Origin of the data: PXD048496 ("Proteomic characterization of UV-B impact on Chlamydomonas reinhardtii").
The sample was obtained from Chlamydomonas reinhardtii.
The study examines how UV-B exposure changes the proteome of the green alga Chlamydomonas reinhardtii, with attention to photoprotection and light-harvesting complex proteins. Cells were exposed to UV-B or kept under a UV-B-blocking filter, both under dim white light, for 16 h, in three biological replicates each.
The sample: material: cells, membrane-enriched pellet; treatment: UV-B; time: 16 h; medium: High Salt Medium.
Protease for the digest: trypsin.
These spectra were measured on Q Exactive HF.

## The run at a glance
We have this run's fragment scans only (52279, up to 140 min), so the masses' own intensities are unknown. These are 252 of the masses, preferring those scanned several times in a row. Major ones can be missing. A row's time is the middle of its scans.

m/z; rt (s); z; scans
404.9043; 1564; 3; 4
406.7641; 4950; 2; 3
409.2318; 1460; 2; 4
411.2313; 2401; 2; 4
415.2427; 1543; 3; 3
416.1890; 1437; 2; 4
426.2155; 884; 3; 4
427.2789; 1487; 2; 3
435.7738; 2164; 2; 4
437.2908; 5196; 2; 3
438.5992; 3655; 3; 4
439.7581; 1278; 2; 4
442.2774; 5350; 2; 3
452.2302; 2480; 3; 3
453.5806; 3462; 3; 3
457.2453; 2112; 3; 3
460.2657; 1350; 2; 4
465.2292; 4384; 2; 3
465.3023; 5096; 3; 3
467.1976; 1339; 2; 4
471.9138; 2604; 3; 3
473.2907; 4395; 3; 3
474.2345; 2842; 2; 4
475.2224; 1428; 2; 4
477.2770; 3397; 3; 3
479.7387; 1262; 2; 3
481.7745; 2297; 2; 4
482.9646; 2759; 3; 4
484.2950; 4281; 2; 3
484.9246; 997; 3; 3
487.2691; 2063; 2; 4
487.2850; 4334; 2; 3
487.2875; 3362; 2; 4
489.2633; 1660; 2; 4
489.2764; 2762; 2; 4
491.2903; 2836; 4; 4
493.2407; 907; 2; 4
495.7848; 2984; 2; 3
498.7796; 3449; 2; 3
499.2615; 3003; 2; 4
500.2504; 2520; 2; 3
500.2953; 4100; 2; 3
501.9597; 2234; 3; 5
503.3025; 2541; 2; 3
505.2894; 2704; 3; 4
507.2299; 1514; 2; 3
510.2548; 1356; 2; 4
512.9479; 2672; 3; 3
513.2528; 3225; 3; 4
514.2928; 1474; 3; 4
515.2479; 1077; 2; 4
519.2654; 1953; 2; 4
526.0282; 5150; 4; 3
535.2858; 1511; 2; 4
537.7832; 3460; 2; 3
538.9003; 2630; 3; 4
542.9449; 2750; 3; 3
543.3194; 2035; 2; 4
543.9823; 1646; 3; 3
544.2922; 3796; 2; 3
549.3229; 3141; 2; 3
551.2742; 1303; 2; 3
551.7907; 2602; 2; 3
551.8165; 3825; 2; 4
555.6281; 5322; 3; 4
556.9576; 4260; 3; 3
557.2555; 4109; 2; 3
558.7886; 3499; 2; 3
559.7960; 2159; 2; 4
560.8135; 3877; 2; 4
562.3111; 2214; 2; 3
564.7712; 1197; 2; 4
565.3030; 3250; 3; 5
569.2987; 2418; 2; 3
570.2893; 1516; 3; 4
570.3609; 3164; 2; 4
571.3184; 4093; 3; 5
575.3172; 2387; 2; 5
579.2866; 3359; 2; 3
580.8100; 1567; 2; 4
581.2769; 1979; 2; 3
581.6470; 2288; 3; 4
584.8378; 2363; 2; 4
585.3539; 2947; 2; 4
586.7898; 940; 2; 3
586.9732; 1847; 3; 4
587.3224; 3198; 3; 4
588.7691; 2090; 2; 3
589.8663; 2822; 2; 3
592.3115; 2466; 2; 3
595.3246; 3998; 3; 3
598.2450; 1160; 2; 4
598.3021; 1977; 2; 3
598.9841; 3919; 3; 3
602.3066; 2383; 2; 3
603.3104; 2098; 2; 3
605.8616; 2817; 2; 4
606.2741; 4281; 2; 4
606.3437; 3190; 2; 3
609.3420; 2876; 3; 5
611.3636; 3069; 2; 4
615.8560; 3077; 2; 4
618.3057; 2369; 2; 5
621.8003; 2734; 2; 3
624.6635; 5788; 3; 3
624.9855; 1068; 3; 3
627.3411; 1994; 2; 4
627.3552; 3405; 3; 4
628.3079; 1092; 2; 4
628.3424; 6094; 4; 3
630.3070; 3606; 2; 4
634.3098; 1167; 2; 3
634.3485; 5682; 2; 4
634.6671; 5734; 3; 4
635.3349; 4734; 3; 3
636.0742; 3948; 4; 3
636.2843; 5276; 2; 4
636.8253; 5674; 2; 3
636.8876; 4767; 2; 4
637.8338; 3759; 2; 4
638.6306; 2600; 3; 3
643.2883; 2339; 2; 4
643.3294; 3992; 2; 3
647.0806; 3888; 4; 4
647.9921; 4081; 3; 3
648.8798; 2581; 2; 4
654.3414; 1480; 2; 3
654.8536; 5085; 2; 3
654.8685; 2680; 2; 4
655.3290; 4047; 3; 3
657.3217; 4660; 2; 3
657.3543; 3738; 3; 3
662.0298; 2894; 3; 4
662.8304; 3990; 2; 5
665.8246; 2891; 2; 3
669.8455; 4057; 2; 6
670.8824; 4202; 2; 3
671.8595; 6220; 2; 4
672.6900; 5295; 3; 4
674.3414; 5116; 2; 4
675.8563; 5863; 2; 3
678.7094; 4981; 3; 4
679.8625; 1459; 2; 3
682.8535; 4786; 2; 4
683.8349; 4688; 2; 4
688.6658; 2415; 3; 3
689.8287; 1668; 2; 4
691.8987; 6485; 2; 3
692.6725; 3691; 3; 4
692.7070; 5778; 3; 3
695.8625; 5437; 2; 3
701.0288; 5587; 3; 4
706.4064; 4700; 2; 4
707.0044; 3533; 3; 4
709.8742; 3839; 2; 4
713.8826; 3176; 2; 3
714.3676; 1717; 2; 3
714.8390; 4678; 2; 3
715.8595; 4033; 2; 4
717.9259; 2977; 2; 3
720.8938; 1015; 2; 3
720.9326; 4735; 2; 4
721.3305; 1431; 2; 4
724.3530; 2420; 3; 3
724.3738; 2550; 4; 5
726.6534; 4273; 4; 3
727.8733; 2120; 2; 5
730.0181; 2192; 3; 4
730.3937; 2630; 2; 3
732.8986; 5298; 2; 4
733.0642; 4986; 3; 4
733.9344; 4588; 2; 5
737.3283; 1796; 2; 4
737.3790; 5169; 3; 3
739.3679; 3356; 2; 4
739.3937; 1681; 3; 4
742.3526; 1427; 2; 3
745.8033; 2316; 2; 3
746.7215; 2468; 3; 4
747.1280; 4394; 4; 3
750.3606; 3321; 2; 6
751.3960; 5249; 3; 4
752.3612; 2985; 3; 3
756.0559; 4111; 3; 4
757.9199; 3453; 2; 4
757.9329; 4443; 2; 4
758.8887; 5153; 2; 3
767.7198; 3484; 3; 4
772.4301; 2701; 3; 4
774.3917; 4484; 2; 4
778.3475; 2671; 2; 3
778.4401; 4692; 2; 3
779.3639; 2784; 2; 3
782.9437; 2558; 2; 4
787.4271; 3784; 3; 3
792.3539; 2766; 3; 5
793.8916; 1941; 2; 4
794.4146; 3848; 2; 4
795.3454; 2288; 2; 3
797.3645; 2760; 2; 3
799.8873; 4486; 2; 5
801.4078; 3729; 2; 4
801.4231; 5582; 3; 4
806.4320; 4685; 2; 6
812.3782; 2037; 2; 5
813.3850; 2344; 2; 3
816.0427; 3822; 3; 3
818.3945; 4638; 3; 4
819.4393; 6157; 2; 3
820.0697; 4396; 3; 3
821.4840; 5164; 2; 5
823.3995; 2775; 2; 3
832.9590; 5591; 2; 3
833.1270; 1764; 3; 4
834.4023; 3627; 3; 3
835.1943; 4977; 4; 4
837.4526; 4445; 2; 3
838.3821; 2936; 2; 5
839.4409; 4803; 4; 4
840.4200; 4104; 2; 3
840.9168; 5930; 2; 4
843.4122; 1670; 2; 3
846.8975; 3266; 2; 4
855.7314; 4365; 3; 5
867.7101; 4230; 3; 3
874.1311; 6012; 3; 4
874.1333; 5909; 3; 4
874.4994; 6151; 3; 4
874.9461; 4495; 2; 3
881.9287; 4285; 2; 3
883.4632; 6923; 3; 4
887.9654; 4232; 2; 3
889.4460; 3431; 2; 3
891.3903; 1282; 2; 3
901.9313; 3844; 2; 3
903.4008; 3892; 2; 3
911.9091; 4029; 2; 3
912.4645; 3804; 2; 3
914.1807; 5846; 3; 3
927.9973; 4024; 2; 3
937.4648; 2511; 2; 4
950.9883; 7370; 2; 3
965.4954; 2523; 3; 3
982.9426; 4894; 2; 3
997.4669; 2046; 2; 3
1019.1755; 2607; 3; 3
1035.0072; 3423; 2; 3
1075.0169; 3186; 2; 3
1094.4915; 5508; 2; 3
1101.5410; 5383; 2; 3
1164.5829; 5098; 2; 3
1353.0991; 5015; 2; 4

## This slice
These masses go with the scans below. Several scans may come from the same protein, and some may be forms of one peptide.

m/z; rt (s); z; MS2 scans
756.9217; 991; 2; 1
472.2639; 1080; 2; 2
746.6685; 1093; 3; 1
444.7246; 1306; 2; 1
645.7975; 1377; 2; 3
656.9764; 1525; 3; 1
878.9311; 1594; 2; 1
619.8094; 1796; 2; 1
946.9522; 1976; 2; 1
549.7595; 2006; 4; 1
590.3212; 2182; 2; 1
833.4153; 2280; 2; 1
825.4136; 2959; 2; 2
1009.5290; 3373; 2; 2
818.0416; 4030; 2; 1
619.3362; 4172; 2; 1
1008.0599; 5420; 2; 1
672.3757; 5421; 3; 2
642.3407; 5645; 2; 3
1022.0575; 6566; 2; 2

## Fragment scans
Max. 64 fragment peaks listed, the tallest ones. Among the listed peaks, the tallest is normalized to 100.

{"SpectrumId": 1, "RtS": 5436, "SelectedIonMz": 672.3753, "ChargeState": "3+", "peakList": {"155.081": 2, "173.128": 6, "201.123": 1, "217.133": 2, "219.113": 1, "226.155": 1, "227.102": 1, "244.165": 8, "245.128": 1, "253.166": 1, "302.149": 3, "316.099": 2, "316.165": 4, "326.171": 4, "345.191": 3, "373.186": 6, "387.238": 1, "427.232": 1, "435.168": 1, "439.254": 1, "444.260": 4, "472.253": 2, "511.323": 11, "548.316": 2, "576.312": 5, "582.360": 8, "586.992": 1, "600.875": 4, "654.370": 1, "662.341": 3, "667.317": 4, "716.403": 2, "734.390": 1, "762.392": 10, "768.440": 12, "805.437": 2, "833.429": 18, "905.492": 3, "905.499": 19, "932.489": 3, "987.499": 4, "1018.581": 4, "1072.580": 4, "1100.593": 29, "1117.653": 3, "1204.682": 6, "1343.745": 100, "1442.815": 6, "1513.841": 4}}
Labelled peaks: 244.17 -> y2 +PK; 511.32 -> y5 +PGL; 582.36 -> y6 +A; 768.44 -> y7 +W; 905.50 -> y8 +H; 1018.58 -> y9 +I; 1117.65 -> y10 +V; 1343.75 -> y12 +PE; 1442.82 -> y13 +V; 1513.84 -> y14 +A; 201.12 -> b2 +SI; 226.16 -> y2-H2O; 173.13 -> a2; 155.08 -> internal GP; 217.13 -> internal PF-CO; 219.11 -> internal FA; 227.10 -> internal PE; 245.13 -> internal PF; 302.15 -> internal GPF; 316.17 -> internal PFA; 326.17 -> internal VPE; 373.19 -> internal GPFA; 439.25 -> internal PEVI; 576.31 -> internal PEVIH; 762.39 -> internal PEVIHW
Interpretation: SIGPFAVPEVIHWAPGLPK
Certainty: 0.99
Also possible: -

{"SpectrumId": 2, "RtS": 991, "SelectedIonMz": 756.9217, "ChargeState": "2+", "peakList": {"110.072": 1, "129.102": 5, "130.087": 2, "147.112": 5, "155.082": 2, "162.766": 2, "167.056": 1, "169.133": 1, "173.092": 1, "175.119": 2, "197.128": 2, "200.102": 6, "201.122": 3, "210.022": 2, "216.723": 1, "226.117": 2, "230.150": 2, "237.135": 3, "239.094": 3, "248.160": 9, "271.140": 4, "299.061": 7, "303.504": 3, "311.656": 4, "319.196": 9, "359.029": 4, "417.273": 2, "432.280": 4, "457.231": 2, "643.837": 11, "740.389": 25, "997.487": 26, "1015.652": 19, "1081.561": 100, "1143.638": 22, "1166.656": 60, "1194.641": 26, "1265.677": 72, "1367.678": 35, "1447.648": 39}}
Labelled peaks: 147.11 -> y1 +K; 248.16 -> y2 +T; 319.20 -> y3 +A; 432.28 -> y4 +L; 1143.64 -> y10; 200.10 -> b3 +AGA; 271.14 -> b4 +A; 1081.56 -> b11; 1194.64 -> b12 +L; 1265.68 -> b13 +A; 129.10 -> y1-H2O; 130.09 -> y1-NH3; 230.15 -> y2-H2O; 1166.66 -> a12; 155.08 -> internal AT-H2O; 173.09 -> internal AT
Interpretation: AGAAVEDRTPLLATK
Certainty: 0.99
Also possible: -

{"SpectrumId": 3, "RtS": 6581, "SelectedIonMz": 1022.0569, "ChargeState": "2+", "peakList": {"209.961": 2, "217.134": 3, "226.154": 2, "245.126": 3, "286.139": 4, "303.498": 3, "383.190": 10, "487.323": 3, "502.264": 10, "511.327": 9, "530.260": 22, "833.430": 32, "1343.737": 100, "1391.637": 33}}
Labelled peaks: 511.33 -> y5; 1343.74 -> y12; 286.14 -> b3 +(fo)-SIG; 383.19 -> b4 +P; 530.26 -> b5 +F; 226.15 -> y2-H2O; 502.26 -> a5; 217.13 -> internal PF-CO; 245.13 -> internal PF
Interpretation: (fo)-SIGPFAVPEVIHWAPGLPK
Certainty: 0.40
Also possible: -

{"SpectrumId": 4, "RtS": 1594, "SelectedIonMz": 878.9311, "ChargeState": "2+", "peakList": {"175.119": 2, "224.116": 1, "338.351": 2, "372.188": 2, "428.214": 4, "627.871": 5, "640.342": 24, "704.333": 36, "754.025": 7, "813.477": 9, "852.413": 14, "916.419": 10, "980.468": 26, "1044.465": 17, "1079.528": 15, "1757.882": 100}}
Labelled peaks: 175.12 -> y1 +R; 704.33 -> y6; 916.42 -> y8 +PD; 372.19 -> b4; 640.34 -> y6-CH4SO; 428.21 -> internal NAEL
Interpretation: VSNAELVGAPDPADVM(ox)R
Certainty: 0.90
Also possible: -

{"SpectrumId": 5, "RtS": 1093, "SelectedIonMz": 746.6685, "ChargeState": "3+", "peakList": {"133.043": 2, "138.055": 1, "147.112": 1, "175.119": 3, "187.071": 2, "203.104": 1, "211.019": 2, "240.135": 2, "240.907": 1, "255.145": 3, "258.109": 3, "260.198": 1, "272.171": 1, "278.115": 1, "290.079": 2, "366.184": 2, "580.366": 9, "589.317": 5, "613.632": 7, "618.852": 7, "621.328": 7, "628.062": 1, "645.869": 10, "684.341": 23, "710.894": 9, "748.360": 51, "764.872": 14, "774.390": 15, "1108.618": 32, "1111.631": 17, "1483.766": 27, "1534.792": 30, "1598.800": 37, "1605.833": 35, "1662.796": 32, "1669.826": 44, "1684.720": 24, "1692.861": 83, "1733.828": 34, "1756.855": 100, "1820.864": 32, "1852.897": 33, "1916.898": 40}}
Labelled peaks: 175.12 -> y1 +R; 272.17 -> y2 +P; 774.39 -> y13²⁺; 1662.80 -> y14 +D; 1733.83 -> y15 +A; 1820.86 -> y16 +S; 258.11 -> b3 +AGE; 255.15 -> y2-NH3; 1483.77 -> y13-CH4SO; 1598.80 -> y14-CH4SO; 1669.83 -> y15-CH4SO; 1756.86 -> y16-CH4SO; 1916.90 -> y17-CH4SO; 133.04 -> imm. C(cam)
Interpretation: AGEC(cam)SADELERM(ox)M(ox)GIVANPR
Certainty: 0.90
Also possible: -

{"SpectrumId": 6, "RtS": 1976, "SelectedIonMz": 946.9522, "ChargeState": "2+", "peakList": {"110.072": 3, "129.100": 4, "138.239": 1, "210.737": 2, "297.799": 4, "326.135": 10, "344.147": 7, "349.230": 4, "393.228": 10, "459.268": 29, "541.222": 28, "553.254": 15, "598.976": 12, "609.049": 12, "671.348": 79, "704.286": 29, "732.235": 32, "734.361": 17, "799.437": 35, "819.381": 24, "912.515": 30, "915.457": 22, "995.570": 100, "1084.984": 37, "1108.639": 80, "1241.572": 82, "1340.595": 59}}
Labelled peaks: 734.36 -> y7; 1241.57 -> y12; 819.38 -> y15²⁺ +HC(cam)V; 393.23 -> b4; 553.25 -> b5 +C(cam); 129.10 -> a2; 110.07 -> imm. H
Interpretation: GVVHC(cam)VGGYMVGVGVSC(cam)R
Certainty: 0.90
Also possible: -

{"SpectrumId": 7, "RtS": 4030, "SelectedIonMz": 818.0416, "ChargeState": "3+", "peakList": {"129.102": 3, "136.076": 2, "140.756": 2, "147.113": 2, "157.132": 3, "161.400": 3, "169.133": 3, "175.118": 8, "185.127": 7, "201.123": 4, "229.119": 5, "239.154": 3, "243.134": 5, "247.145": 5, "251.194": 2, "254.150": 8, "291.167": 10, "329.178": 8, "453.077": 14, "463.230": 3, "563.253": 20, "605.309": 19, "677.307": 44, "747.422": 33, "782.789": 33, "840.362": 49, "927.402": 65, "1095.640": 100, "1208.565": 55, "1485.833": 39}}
Labelled peaks: 175.12 -> y1 +R; 563.25 -> y4 +C(cam)LD; 677.31 -> y5 +N; 840.36 -> y6 +Y; 927.40 -> y7 +S; 254.15 -> b3 +GPV; 136.08 -> imm. Y
Interpretation: GPVSIQFFAGGTTNM(ox)SYNC(cam)LDR via the M+1 peak
Certainty: 0.90
Also possible: -

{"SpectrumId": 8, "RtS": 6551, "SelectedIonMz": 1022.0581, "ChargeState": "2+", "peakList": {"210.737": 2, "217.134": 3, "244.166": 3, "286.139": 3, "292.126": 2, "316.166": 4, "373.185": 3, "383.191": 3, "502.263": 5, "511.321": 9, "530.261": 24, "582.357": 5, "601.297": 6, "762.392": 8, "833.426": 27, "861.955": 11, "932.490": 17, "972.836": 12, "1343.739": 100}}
Labelled peaks: 244.17 -> y2 +PK; 511.32 -> y5 +PGL; 582.36 -> y6 +A; 1343.74 -> y12; 286.14 -> b3 +(fo)-SIG; 383.19 -> b4 +P; 530.26 -> b5 +F; 601.30 -> b6 +A; 502.26 -> a5; 316.17 -> internal PFA; 373.19 -> internal GPFA; 762.39 -> internal PEVIHW
Interpretation: (fo)-SIGPFAVPEVIHWAPGLPK
Certainty: 0.40
Also possible: -

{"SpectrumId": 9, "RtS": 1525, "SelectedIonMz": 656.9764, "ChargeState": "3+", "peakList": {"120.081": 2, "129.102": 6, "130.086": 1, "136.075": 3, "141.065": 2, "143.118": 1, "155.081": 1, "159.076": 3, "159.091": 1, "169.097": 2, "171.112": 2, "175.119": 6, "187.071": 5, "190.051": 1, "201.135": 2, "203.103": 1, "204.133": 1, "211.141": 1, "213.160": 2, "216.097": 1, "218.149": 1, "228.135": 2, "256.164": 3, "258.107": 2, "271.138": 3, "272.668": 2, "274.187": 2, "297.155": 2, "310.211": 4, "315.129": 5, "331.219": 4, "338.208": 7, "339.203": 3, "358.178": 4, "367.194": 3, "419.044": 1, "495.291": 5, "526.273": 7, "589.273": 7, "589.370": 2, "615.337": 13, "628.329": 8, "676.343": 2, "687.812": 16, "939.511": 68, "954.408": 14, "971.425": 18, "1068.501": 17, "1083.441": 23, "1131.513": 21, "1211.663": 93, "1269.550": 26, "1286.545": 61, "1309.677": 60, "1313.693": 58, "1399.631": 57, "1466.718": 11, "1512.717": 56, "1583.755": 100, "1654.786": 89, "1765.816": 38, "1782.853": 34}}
Labelled peaks: 175.12 -> y1 +R; 331.22 -> y2 +R; 971.43 -> y8; 1286.55 -> y10 +WE; 1399.63 -> y11 +I; 1512.72 -> y12 +L; 1583.76 -> y13 +A; 1654.79 -> y14 +A; 1782.85 -> y15 +Q; 187.07 -> b2 +GE; 315.13 -> b3 +Q; 954.41 -> y8-NH3; 1083.44 -> y9-NH3; 1765.82 -> y15-NH3; 159.08 -> a2; 256.16 -> internal AAL; 258.11 -> internal EQ; 271.14 -> internal QAA; 159.09 -> imm. W
Interpretation: GEQAALIWEGND(-h2o)ENERR
Certainty: 0.60
Also possible: GEQAALIWEGNDENE(-h2o)RR, 0.10; GEQAALIWEGNDE(-h2o)NERR, 0.10
Same sequence; the site is what is uncertain.

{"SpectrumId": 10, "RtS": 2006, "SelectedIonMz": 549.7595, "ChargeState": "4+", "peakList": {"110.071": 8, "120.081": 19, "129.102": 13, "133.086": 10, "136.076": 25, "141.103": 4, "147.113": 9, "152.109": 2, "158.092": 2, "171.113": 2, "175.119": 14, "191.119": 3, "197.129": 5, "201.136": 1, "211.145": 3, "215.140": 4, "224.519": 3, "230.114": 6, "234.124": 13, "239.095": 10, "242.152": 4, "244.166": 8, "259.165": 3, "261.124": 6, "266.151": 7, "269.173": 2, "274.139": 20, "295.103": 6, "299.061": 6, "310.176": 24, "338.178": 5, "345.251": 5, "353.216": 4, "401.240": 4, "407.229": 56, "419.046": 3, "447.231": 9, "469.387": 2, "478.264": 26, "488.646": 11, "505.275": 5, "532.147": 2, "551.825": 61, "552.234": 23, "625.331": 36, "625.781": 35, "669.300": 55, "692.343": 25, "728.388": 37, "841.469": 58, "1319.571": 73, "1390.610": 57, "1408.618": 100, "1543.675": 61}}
Labelled peaks: 147.11 -> y1 +K; 310.18 -> y2 +Y; 407.23 -> y3 +P; 478.26 -> y4 +A; 625.33 -> y5 +F; 552.23 -> b5; 625.78 -> b10²⁺; 669.30 -> b11²⁺ +S; 1408.62 -> b12 +A; 129.10 -> y1-H2O; 1319.57 -> b11-H2O; 1390.61 -> b12-H2O; 215.14 -> a2; 261.12 -> internal PY; 110.07 -> imm. H; 120.08 -> imm. F; 136.08 -> imm. Y
Interpretation: (fo)-TLHGDHERFESAYFAPYK
Certainty: 0.85
Also possible: -

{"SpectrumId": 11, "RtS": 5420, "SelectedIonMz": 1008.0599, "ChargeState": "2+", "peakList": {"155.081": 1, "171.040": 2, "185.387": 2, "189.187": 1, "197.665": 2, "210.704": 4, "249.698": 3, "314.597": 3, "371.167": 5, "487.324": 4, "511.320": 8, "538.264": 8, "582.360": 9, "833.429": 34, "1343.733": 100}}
The same neutral mass as scan 1, at another charge and at about the same time. Shared peaks include scan 1's y5, y6 and y12.
Labelled peaks: 511.32 -> y5; 582.36 -> y6 +A; 1343.73 -> y12; 155.08 -> internal GP
Interpretation: SIGPFAVPEVIHWAPGLPK
Certainty: 0.60
Also possible: -

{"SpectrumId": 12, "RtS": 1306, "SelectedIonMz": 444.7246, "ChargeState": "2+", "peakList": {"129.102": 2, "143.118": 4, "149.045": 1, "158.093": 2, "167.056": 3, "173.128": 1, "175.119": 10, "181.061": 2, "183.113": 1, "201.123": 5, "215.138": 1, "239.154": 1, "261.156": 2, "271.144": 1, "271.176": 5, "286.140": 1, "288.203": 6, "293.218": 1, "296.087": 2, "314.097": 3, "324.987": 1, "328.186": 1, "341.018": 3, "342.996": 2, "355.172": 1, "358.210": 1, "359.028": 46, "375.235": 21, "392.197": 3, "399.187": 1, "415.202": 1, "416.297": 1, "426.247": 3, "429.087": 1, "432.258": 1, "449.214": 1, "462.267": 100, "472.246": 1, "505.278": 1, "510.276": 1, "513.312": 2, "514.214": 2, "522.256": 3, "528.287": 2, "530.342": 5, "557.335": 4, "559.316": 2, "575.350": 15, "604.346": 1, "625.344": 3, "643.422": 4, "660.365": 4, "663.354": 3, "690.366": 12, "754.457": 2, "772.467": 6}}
Labelled peaks: 175.12 -> y1 +R; 288.20 -> y2 +L; 375.24 -> y3 +S; 462.27 -> y4 +S; 575.35 -> y5 +L; 314.10 -> b3 +(pyro)-QSD; 514.21 -> b5 +LS; 158.09 -> y1-NH3; 271.18 -> y2-NH3; 358.21 -> y3-NH3; 557.34 -> y5-H2O; 181.06 -> b2-H2O; 296.09 -> b3-H2O; 173.13 -> internal LS-CO; 183.11 -> internal LS-H2O; 201.12 -> internal LS
Interpretation: (pyro)-QSDLSSLR
Certainty: 0.99
Also possible: -

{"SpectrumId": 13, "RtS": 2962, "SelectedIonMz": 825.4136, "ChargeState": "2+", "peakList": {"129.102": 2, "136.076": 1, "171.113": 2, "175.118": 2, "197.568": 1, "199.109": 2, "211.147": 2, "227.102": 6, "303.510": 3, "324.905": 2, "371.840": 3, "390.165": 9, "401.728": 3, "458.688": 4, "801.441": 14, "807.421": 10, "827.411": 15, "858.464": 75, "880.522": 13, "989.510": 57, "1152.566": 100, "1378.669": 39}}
Labelled peaks: 175.12 -> y1 +R; 801.44 -> y7; 858.46 -> y8 +G; 989.51 -> y9 +M; 1152.57 -> y10 +Y; 1378.67 -> y12 +PE; 171.11 -> b2 +IG; 199.11 -> internal TP; 227.10 -> internal PE; 390.17 -> internal PEY; 136.08 -> imm. Y
Interpretation: IGTPEYMGPELISSR
Certainty: 0.99
Also possible: -

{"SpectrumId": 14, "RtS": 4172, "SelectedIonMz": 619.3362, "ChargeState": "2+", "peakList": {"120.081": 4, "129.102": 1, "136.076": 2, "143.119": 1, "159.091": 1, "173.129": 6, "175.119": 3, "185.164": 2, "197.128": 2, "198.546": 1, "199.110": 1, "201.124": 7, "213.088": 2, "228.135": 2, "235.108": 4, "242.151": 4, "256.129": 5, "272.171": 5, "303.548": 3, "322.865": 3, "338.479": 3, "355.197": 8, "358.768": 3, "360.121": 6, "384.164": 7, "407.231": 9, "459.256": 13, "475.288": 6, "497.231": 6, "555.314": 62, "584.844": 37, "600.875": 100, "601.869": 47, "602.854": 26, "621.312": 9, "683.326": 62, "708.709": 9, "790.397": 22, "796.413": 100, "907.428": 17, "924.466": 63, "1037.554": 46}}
Labelled peaks: 175.12 -> y1 +R; 272.17 -> y2 +P; 683.33 -> y6; 796.41 -> y7 +L; 924.47 -> y8 +Q; 1037.55 -> y9 +L; 201.12 -> b2 +SL; 173.13 -> a2; 242.15 -> internal LQ; 159.09 -> imm. W
Interpretation: SLLQLGD(-h2o)AWPR
Certainty: 0.85
Also possible: -

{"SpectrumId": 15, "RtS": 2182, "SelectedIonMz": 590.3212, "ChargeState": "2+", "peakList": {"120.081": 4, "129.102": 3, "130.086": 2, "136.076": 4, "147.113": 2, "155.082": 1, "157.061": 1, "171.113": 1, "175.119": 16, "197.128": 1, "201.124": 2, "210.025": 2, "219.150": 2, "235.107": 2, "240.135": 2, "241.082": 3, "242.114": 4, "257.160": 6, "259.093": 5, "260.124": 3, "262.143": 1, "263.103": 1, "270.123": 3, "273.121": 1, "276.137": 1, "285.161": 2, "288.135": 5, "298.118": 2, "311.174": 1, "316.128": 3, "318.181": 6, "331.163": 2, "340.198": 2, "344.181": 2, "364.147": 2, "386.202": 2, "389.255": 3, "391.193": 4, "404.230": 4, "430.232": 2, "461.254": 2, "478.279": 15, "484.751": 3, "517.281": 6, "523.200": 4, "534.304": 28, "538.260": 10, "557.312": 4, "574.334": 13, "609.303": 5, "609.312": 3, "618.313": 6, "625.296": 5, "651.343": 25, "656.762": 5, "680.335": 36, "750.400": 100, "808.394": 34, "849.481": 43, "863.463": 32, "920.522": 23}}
Labelled peaks: 175.12 -> y1 +R; 391.19 -> y3 +TD; 538.26 -> y4 +F; 651.34 -> y5 +L; 750.40 -> y6 +V; 849.48 -> y7 +V; 920.52 -> y8 +A; 260.12 -> b3 +TGT; 331.16 -> b4 +A; 430.23 -> b5 +V; 273.12 -> y2-NH3; 242.11 -> b3-H2O; 171.11 -> internal AV; 120.08 -> imm. F
Interpretation: TGTAVVLFTDR
Certainty: 0.99
Also possible: -

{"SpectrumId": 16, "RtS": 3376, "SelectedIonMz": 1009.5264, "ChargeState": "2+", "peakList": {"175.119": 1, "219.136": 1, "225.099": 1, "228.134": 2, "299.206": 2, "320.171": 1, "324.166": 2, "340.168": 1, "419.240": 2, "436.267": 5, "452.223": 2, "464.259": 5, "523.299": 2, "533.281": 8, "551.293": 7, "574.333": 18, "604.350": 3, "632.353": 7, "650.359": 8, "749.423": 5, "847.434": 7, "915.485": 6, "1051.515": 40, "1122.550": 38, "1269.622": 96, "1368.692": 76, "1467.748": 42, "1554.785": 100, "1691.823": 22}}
Labelled peaks: 175.12 -> y1 +R; 574.33 -> y5; 847.43 -> y8 +SAD; 1051.52 -> y10 +GF; 1122.55 -> y11 +A; 1269.62 -> y12 +F; 1368.69 -> y13 +V; 1467.75 -> y14 +V; 1554.79 -> y15 +S; 1691.82 -> y16 +H; 228.13 -> b3 +VGA; 464.26 -> b5 +VH; 551.29 -> b6 +S; 650.36 -> b7 +V; 749.42 -> b8 +V; 533.28 -> b6-H2O; 632.35 -> b7-H2O; 436.27 -> a5; 523.30 -> a6; 225.10 -> internal HS; 324.17 -> internal VHS
Interpretation: VGAVHSVVFAGFSADSLAQR
Certainty: 0.99
Also possible: -

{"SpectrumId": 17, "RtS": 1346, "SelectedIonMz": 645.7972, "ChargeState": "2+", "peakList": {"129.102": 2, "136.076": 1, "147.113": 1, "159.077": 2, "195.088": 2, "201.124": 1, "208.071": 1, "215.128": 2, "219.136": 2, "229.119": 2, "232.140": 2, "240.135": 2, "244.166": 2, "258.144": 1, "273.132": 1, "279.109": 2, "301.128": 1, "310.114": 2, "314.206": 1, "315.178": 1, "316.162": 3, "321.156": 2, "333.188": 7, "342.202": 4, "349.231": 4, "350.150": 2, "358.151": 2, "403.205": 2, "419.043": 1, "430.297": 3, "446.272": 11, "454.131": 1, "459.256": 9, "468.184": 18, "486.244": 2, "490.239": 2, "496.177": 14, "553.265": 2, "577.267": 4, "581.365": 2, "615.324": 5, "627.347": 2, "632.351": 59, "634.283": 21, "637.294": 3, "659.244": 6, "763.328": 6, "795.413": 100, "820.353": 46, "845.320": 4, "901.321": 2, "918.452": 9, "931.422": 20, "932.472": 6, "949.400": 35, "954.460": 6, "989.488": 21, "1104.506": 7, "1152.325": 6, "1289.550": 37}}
Labelled peaks: 232.14 -> y2 +GR; 333.19 -> y3 +T; 446.27 -> y4 +I; 632.35 -> y5 +W; 795.41 -> y6 +Y; 932.47 -> y7 +H; 989.49 -> y8 +G; 496.18 -> b5; 659.24 -> b6 +Y; 845.32 -> b7 +W; 315.18 -> y3-H2O; 316.16 -> y3-NH3; 615.32 -> y5-NH3; 486.24 -> y8-H2O²⁺; 159.08 -> a2; 468.18 -> a5; 195.09 -> internal GH; 273.13 -> internal HY-CO; 301.13 -> internal HY; 310.11 -> internal DGH; 350.15 -> internal YW; 358.15 -> internal GHY; 136.08 -> imm. Y
Interpretation: DADGHYWITGR
Certainty: 0.99
Also possible: -

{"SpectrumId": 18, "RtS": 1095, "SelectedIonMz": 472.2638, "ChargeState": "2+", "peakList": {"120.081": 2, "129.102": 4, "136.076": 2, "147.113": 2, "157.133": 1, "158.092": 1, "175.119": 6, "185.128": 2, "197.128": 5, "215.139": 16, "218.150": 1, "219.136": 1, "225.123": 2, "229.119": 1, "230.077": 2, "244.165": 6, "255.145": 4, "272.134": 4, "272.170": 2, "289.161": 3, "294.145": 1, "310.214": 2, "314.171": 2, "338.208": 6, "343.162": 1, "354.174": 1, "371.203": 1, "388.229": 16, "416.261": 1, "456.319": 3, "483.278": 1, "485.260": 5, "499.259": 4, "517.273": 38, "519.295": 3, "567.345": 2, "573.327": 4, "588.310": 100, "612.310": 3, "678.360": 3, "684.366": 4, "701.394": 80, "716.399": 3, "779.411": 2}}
Labelled peaks: 175.12 -> y1 +R; 289.16 -> y2 +N; 388.23 -> y3 +V; 517.27 -> y4 +E; 588.31 -> y5 +A; 701.39 -> y6 +L; 158.09 -> y1-NH3; 272.13 -> y2-NH3; 371.20 -> y3-NH3; 499.26 -> y4-H2O; 684.37 -> y6-NH3; 225.12 -> b2-H2O; 338.21 -> b3-H2O; 215.14 -> a2; 157.13 -> internal LA-CO; 185.13 -> internal LA; 229.12 -> internal EV; 314.17 -> internal LAE; 343.16 -> internal EVN
Interpretation: ELLAEVNR
Certainty: 0.99
Also possible: -

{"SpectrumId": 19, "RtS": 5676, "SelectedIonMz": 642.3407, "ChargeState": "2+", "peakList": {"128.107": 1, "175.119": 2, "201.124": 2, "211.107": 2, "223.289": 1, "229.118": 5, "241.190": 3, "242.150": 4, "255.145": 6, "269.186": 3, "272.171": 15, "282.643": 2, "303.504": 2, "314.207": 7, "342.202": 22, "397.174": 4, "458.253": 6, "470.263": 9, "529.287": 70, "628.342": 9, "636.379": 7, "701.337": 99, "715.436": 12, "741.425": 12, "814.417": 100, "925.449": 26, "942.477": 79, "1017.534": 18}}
Labelled peaks: 175.12 -> y1 +R; 272.17 -> y2 +P; 458.25 -> y3 +W; 529.29 -> y4 +A; 701.34 -> y6 +GD; 814.42 -> y7 +L; 942.48 -> y8 +Q; 229.12 -> b2 +(fo)-SL; 342.20 -> b3 +L; 470.26 -> b4 +Q; 255.15 -> y2-NH3; 925.45 -> y8-NH3; 211.11 -> b2-H2O; 201.12 -> a2; 314.21 -> a3; 242.15 -> internal LQ
Interpretation: (fo)-SLLQLGDAWPR
Certainty: 0.90
Also possible: -

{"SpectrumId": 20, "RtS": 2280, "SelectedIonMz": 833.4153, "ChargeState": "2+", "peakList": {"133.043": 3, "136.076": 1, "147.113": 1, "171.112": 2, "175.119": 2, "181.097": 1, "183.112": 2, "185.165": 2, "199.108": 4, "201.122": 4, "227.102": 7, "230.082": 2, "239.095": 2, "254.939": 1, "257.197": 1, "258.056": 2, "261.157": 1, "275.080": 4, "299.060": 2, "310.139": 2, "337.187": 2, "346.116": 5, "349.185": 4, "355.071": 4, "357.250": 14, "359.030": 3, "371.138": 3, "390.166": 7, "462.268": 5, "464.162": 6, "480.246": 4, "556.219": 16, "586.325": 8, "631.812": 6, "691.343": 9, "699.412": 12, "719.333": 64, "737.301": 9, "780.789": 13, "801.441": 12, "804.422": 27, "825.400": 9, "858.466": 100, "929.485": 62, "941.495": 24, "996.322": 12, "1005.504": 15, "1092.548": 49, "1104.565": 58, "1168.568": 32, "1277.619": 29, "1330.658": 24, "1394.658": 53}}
Against scan 13, this peptide measures about 16.00 Da heavier. The peaks in common include scan 13's b2, y1, y7 and y8. Shifted by that mass: that scan's y9 to 1005.50, y10 to 1168.57, y12 to 1394.66.
Labelled peaks: 175.12 -> y1 +R; 349.19 -> y3 +SS; 462.27 -> y4 +I; 801.44 -> y7 +PEL; 858.47 -> y8 +G; 1005.50 -> y9 +M(ox); 1168.57 -> y10 +Y; 1394.66 -> y12 +PE; 171.11 -> b2 +IG; 1104.57 -> y10-CH4SO; 1330.66 -> y12-CH4SO; 480.25 -> b5-H2O; 390.17 -> internal PEY; 136.08 -> imm. Y
Interpretation: IGTPEYM(ox)GPELISSR
Certainty: 0.99
Also possible: -

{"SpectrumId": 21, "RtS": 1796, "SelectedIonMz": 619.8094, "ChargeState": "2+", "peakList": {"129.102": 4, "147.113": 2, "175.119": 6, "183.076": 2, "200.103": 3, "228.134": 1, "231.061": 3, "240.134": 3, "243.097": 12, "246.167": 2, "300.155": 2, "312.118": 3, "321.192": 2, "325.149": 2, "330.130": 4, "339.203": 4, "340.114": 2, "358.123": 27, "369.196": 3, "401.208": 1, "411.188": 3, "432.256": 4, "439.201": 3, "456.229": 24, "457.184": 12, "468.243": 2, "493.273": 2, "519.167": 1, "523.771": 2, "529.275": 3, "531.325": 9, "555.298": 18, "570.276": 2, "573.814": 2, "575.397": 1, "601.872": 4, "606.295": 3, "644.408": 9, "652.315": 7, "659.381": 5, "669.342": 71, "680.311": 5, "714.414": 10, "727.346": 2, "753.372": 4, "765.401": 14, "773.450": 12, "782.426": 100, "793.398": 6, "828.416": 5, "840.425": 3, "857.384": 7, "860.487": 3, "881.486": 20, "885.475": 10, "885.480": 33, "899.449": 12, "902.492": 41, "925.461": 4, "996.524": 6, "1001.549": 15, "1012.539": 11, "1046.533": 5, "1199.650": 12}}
Labelled peaks: 175.12 -> y1 +R; 369.20 -> y3 +GH; 456.23 -> y4 +S; 555.30 -> y5 +V; 669.34 -> y6 +N; 782.43 -> y7 +I; 881.49 -> y8 +V; 996.52 -> y9 +D; 243.10 -> b2 +(fo)-VD; 358.12 -> b3 +D; 570.28 -> b5 +VI; 439.20 -> y4-NH3; 652.32 -> y6-NH3; 765.40 -> y7-NH3; 340.11 -> b3-H2O; 330.13 -> a3; 228.13 -> internal IN; 231.06 -> internal DD
Interpretation: (fo)-VDDVINVSGHR
Certainty: 0.80
Also possible: (fo)-VDDVLNVSGHR, 0.10
I/L variants: identical fragment masses.

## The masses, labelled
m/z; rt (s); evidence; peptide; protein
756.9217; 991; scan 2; AGAAVEDRTPLLATK; Acetyl-coenzyme A synthetase (A8JFR9)
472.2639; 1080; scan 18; ELLAEVNR; Acetyl-coenzyme A synthetase (A8JFR9)
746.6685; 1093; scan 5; AGEC(cam)SADELERM(ox)M(ox)GIVANPR; RPS18
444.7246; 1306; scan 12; (pyro)-QSDLSSLR; Acetyl-coenzyme A synthetase (A8JFR9)
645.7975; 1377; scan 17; DADGHYWITGR; Acetyl-coenzyme A synthetase (A8JFR9)
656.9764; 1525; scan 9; GEQAALIWEGND(-h2o)ENERR (site uncertain); Acetyl-coenzyme A synthetase (A8JFR9)
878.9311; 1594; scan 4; VSNAELVGAPDPADVM(ox)R; RNA helicase (A0A2K3CQR4)
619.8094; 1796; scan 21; (fo)-VDDVINVSGHR (I or L uncertain); Acetyl-coenzyme A synthetase (A8JFR9)
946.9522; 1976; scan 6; GVVHC(cam)VGGYMVGVGVSC(cam)R; Acetyl-coenzyme A synthetase (A8JFR9)
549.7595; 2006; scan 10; (fo)-TLHGDHERFESAYFAPYK; Acetyl-coenzyme A synthetase (A8JFR9)
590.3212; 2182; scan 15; TGTAVVLFTDR; RNA helicase (A0A2K3CQR4)
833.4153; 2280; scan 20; IGTPEYM(ox)GPELISSR; Uncharacterized protein (A8J8I4)
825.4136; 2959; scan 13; IGTPEYMGPELISSR; Uncharacterized protein (A8J8I4)
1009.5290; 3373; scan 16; VGAVHSVVFAGFSADSLAQR; Acetyl-coenzyme A synthetase (A8JFR9)
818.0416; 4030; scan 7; GPVSIQFFAGGTTNM(ox)SYNC(cam)LDR via the M+1 peak; Acetyl-coenzyme A synthetase (A8JFR9)
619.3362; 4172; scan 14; SLLQLGD(-h2o)AWPR; Acetyl-coenzyme A synthetase (A8JFR9)
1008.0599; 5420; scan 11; SIGPFAVPEVIHWAPGLPK (uncertain); Acetyl-coenzyme A synthetase (A8JFR9), if the peptide is right
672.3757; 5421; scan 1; SIGPFAVPEVIHWAPGLPK; Acetyl-coenzyme A synthetase (A8JFR9)
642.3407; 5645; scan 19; (fo)-SLLQLGDAWPR; Acetyl-coenzyme A synthetase (A8JFR9)
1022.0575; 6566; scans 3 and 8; (fo)-SIGPFAVPEVIHWAPGLPK (only a guess); Acetyl-coenzyme A synthetase (A8JFR9), if the peptide is right

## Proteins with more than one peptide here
- Scans 1, 2, 6, 7, 9, 10, 12, 14, 16, 17, 18, 19 and 21: 12 peptides of Acetyl-coenzyme A synthetase (CHLRE_07g353450v5, A8JFR9). These scans cover residues 13-27, 73-94, 101-117, 123-130, 166-185, 290-307, 380-398, 496-513, 525-546 and 606-624 of its 667 residues. Scans 3, 8 and 11 may belong here too.
- Scans 4 and 15: 2 peptides of RNA helicase (CHLRE_17g727700v5, A0A2K3CQR4). These scans cover residues 432-442 and 456-472 of its 826 residues.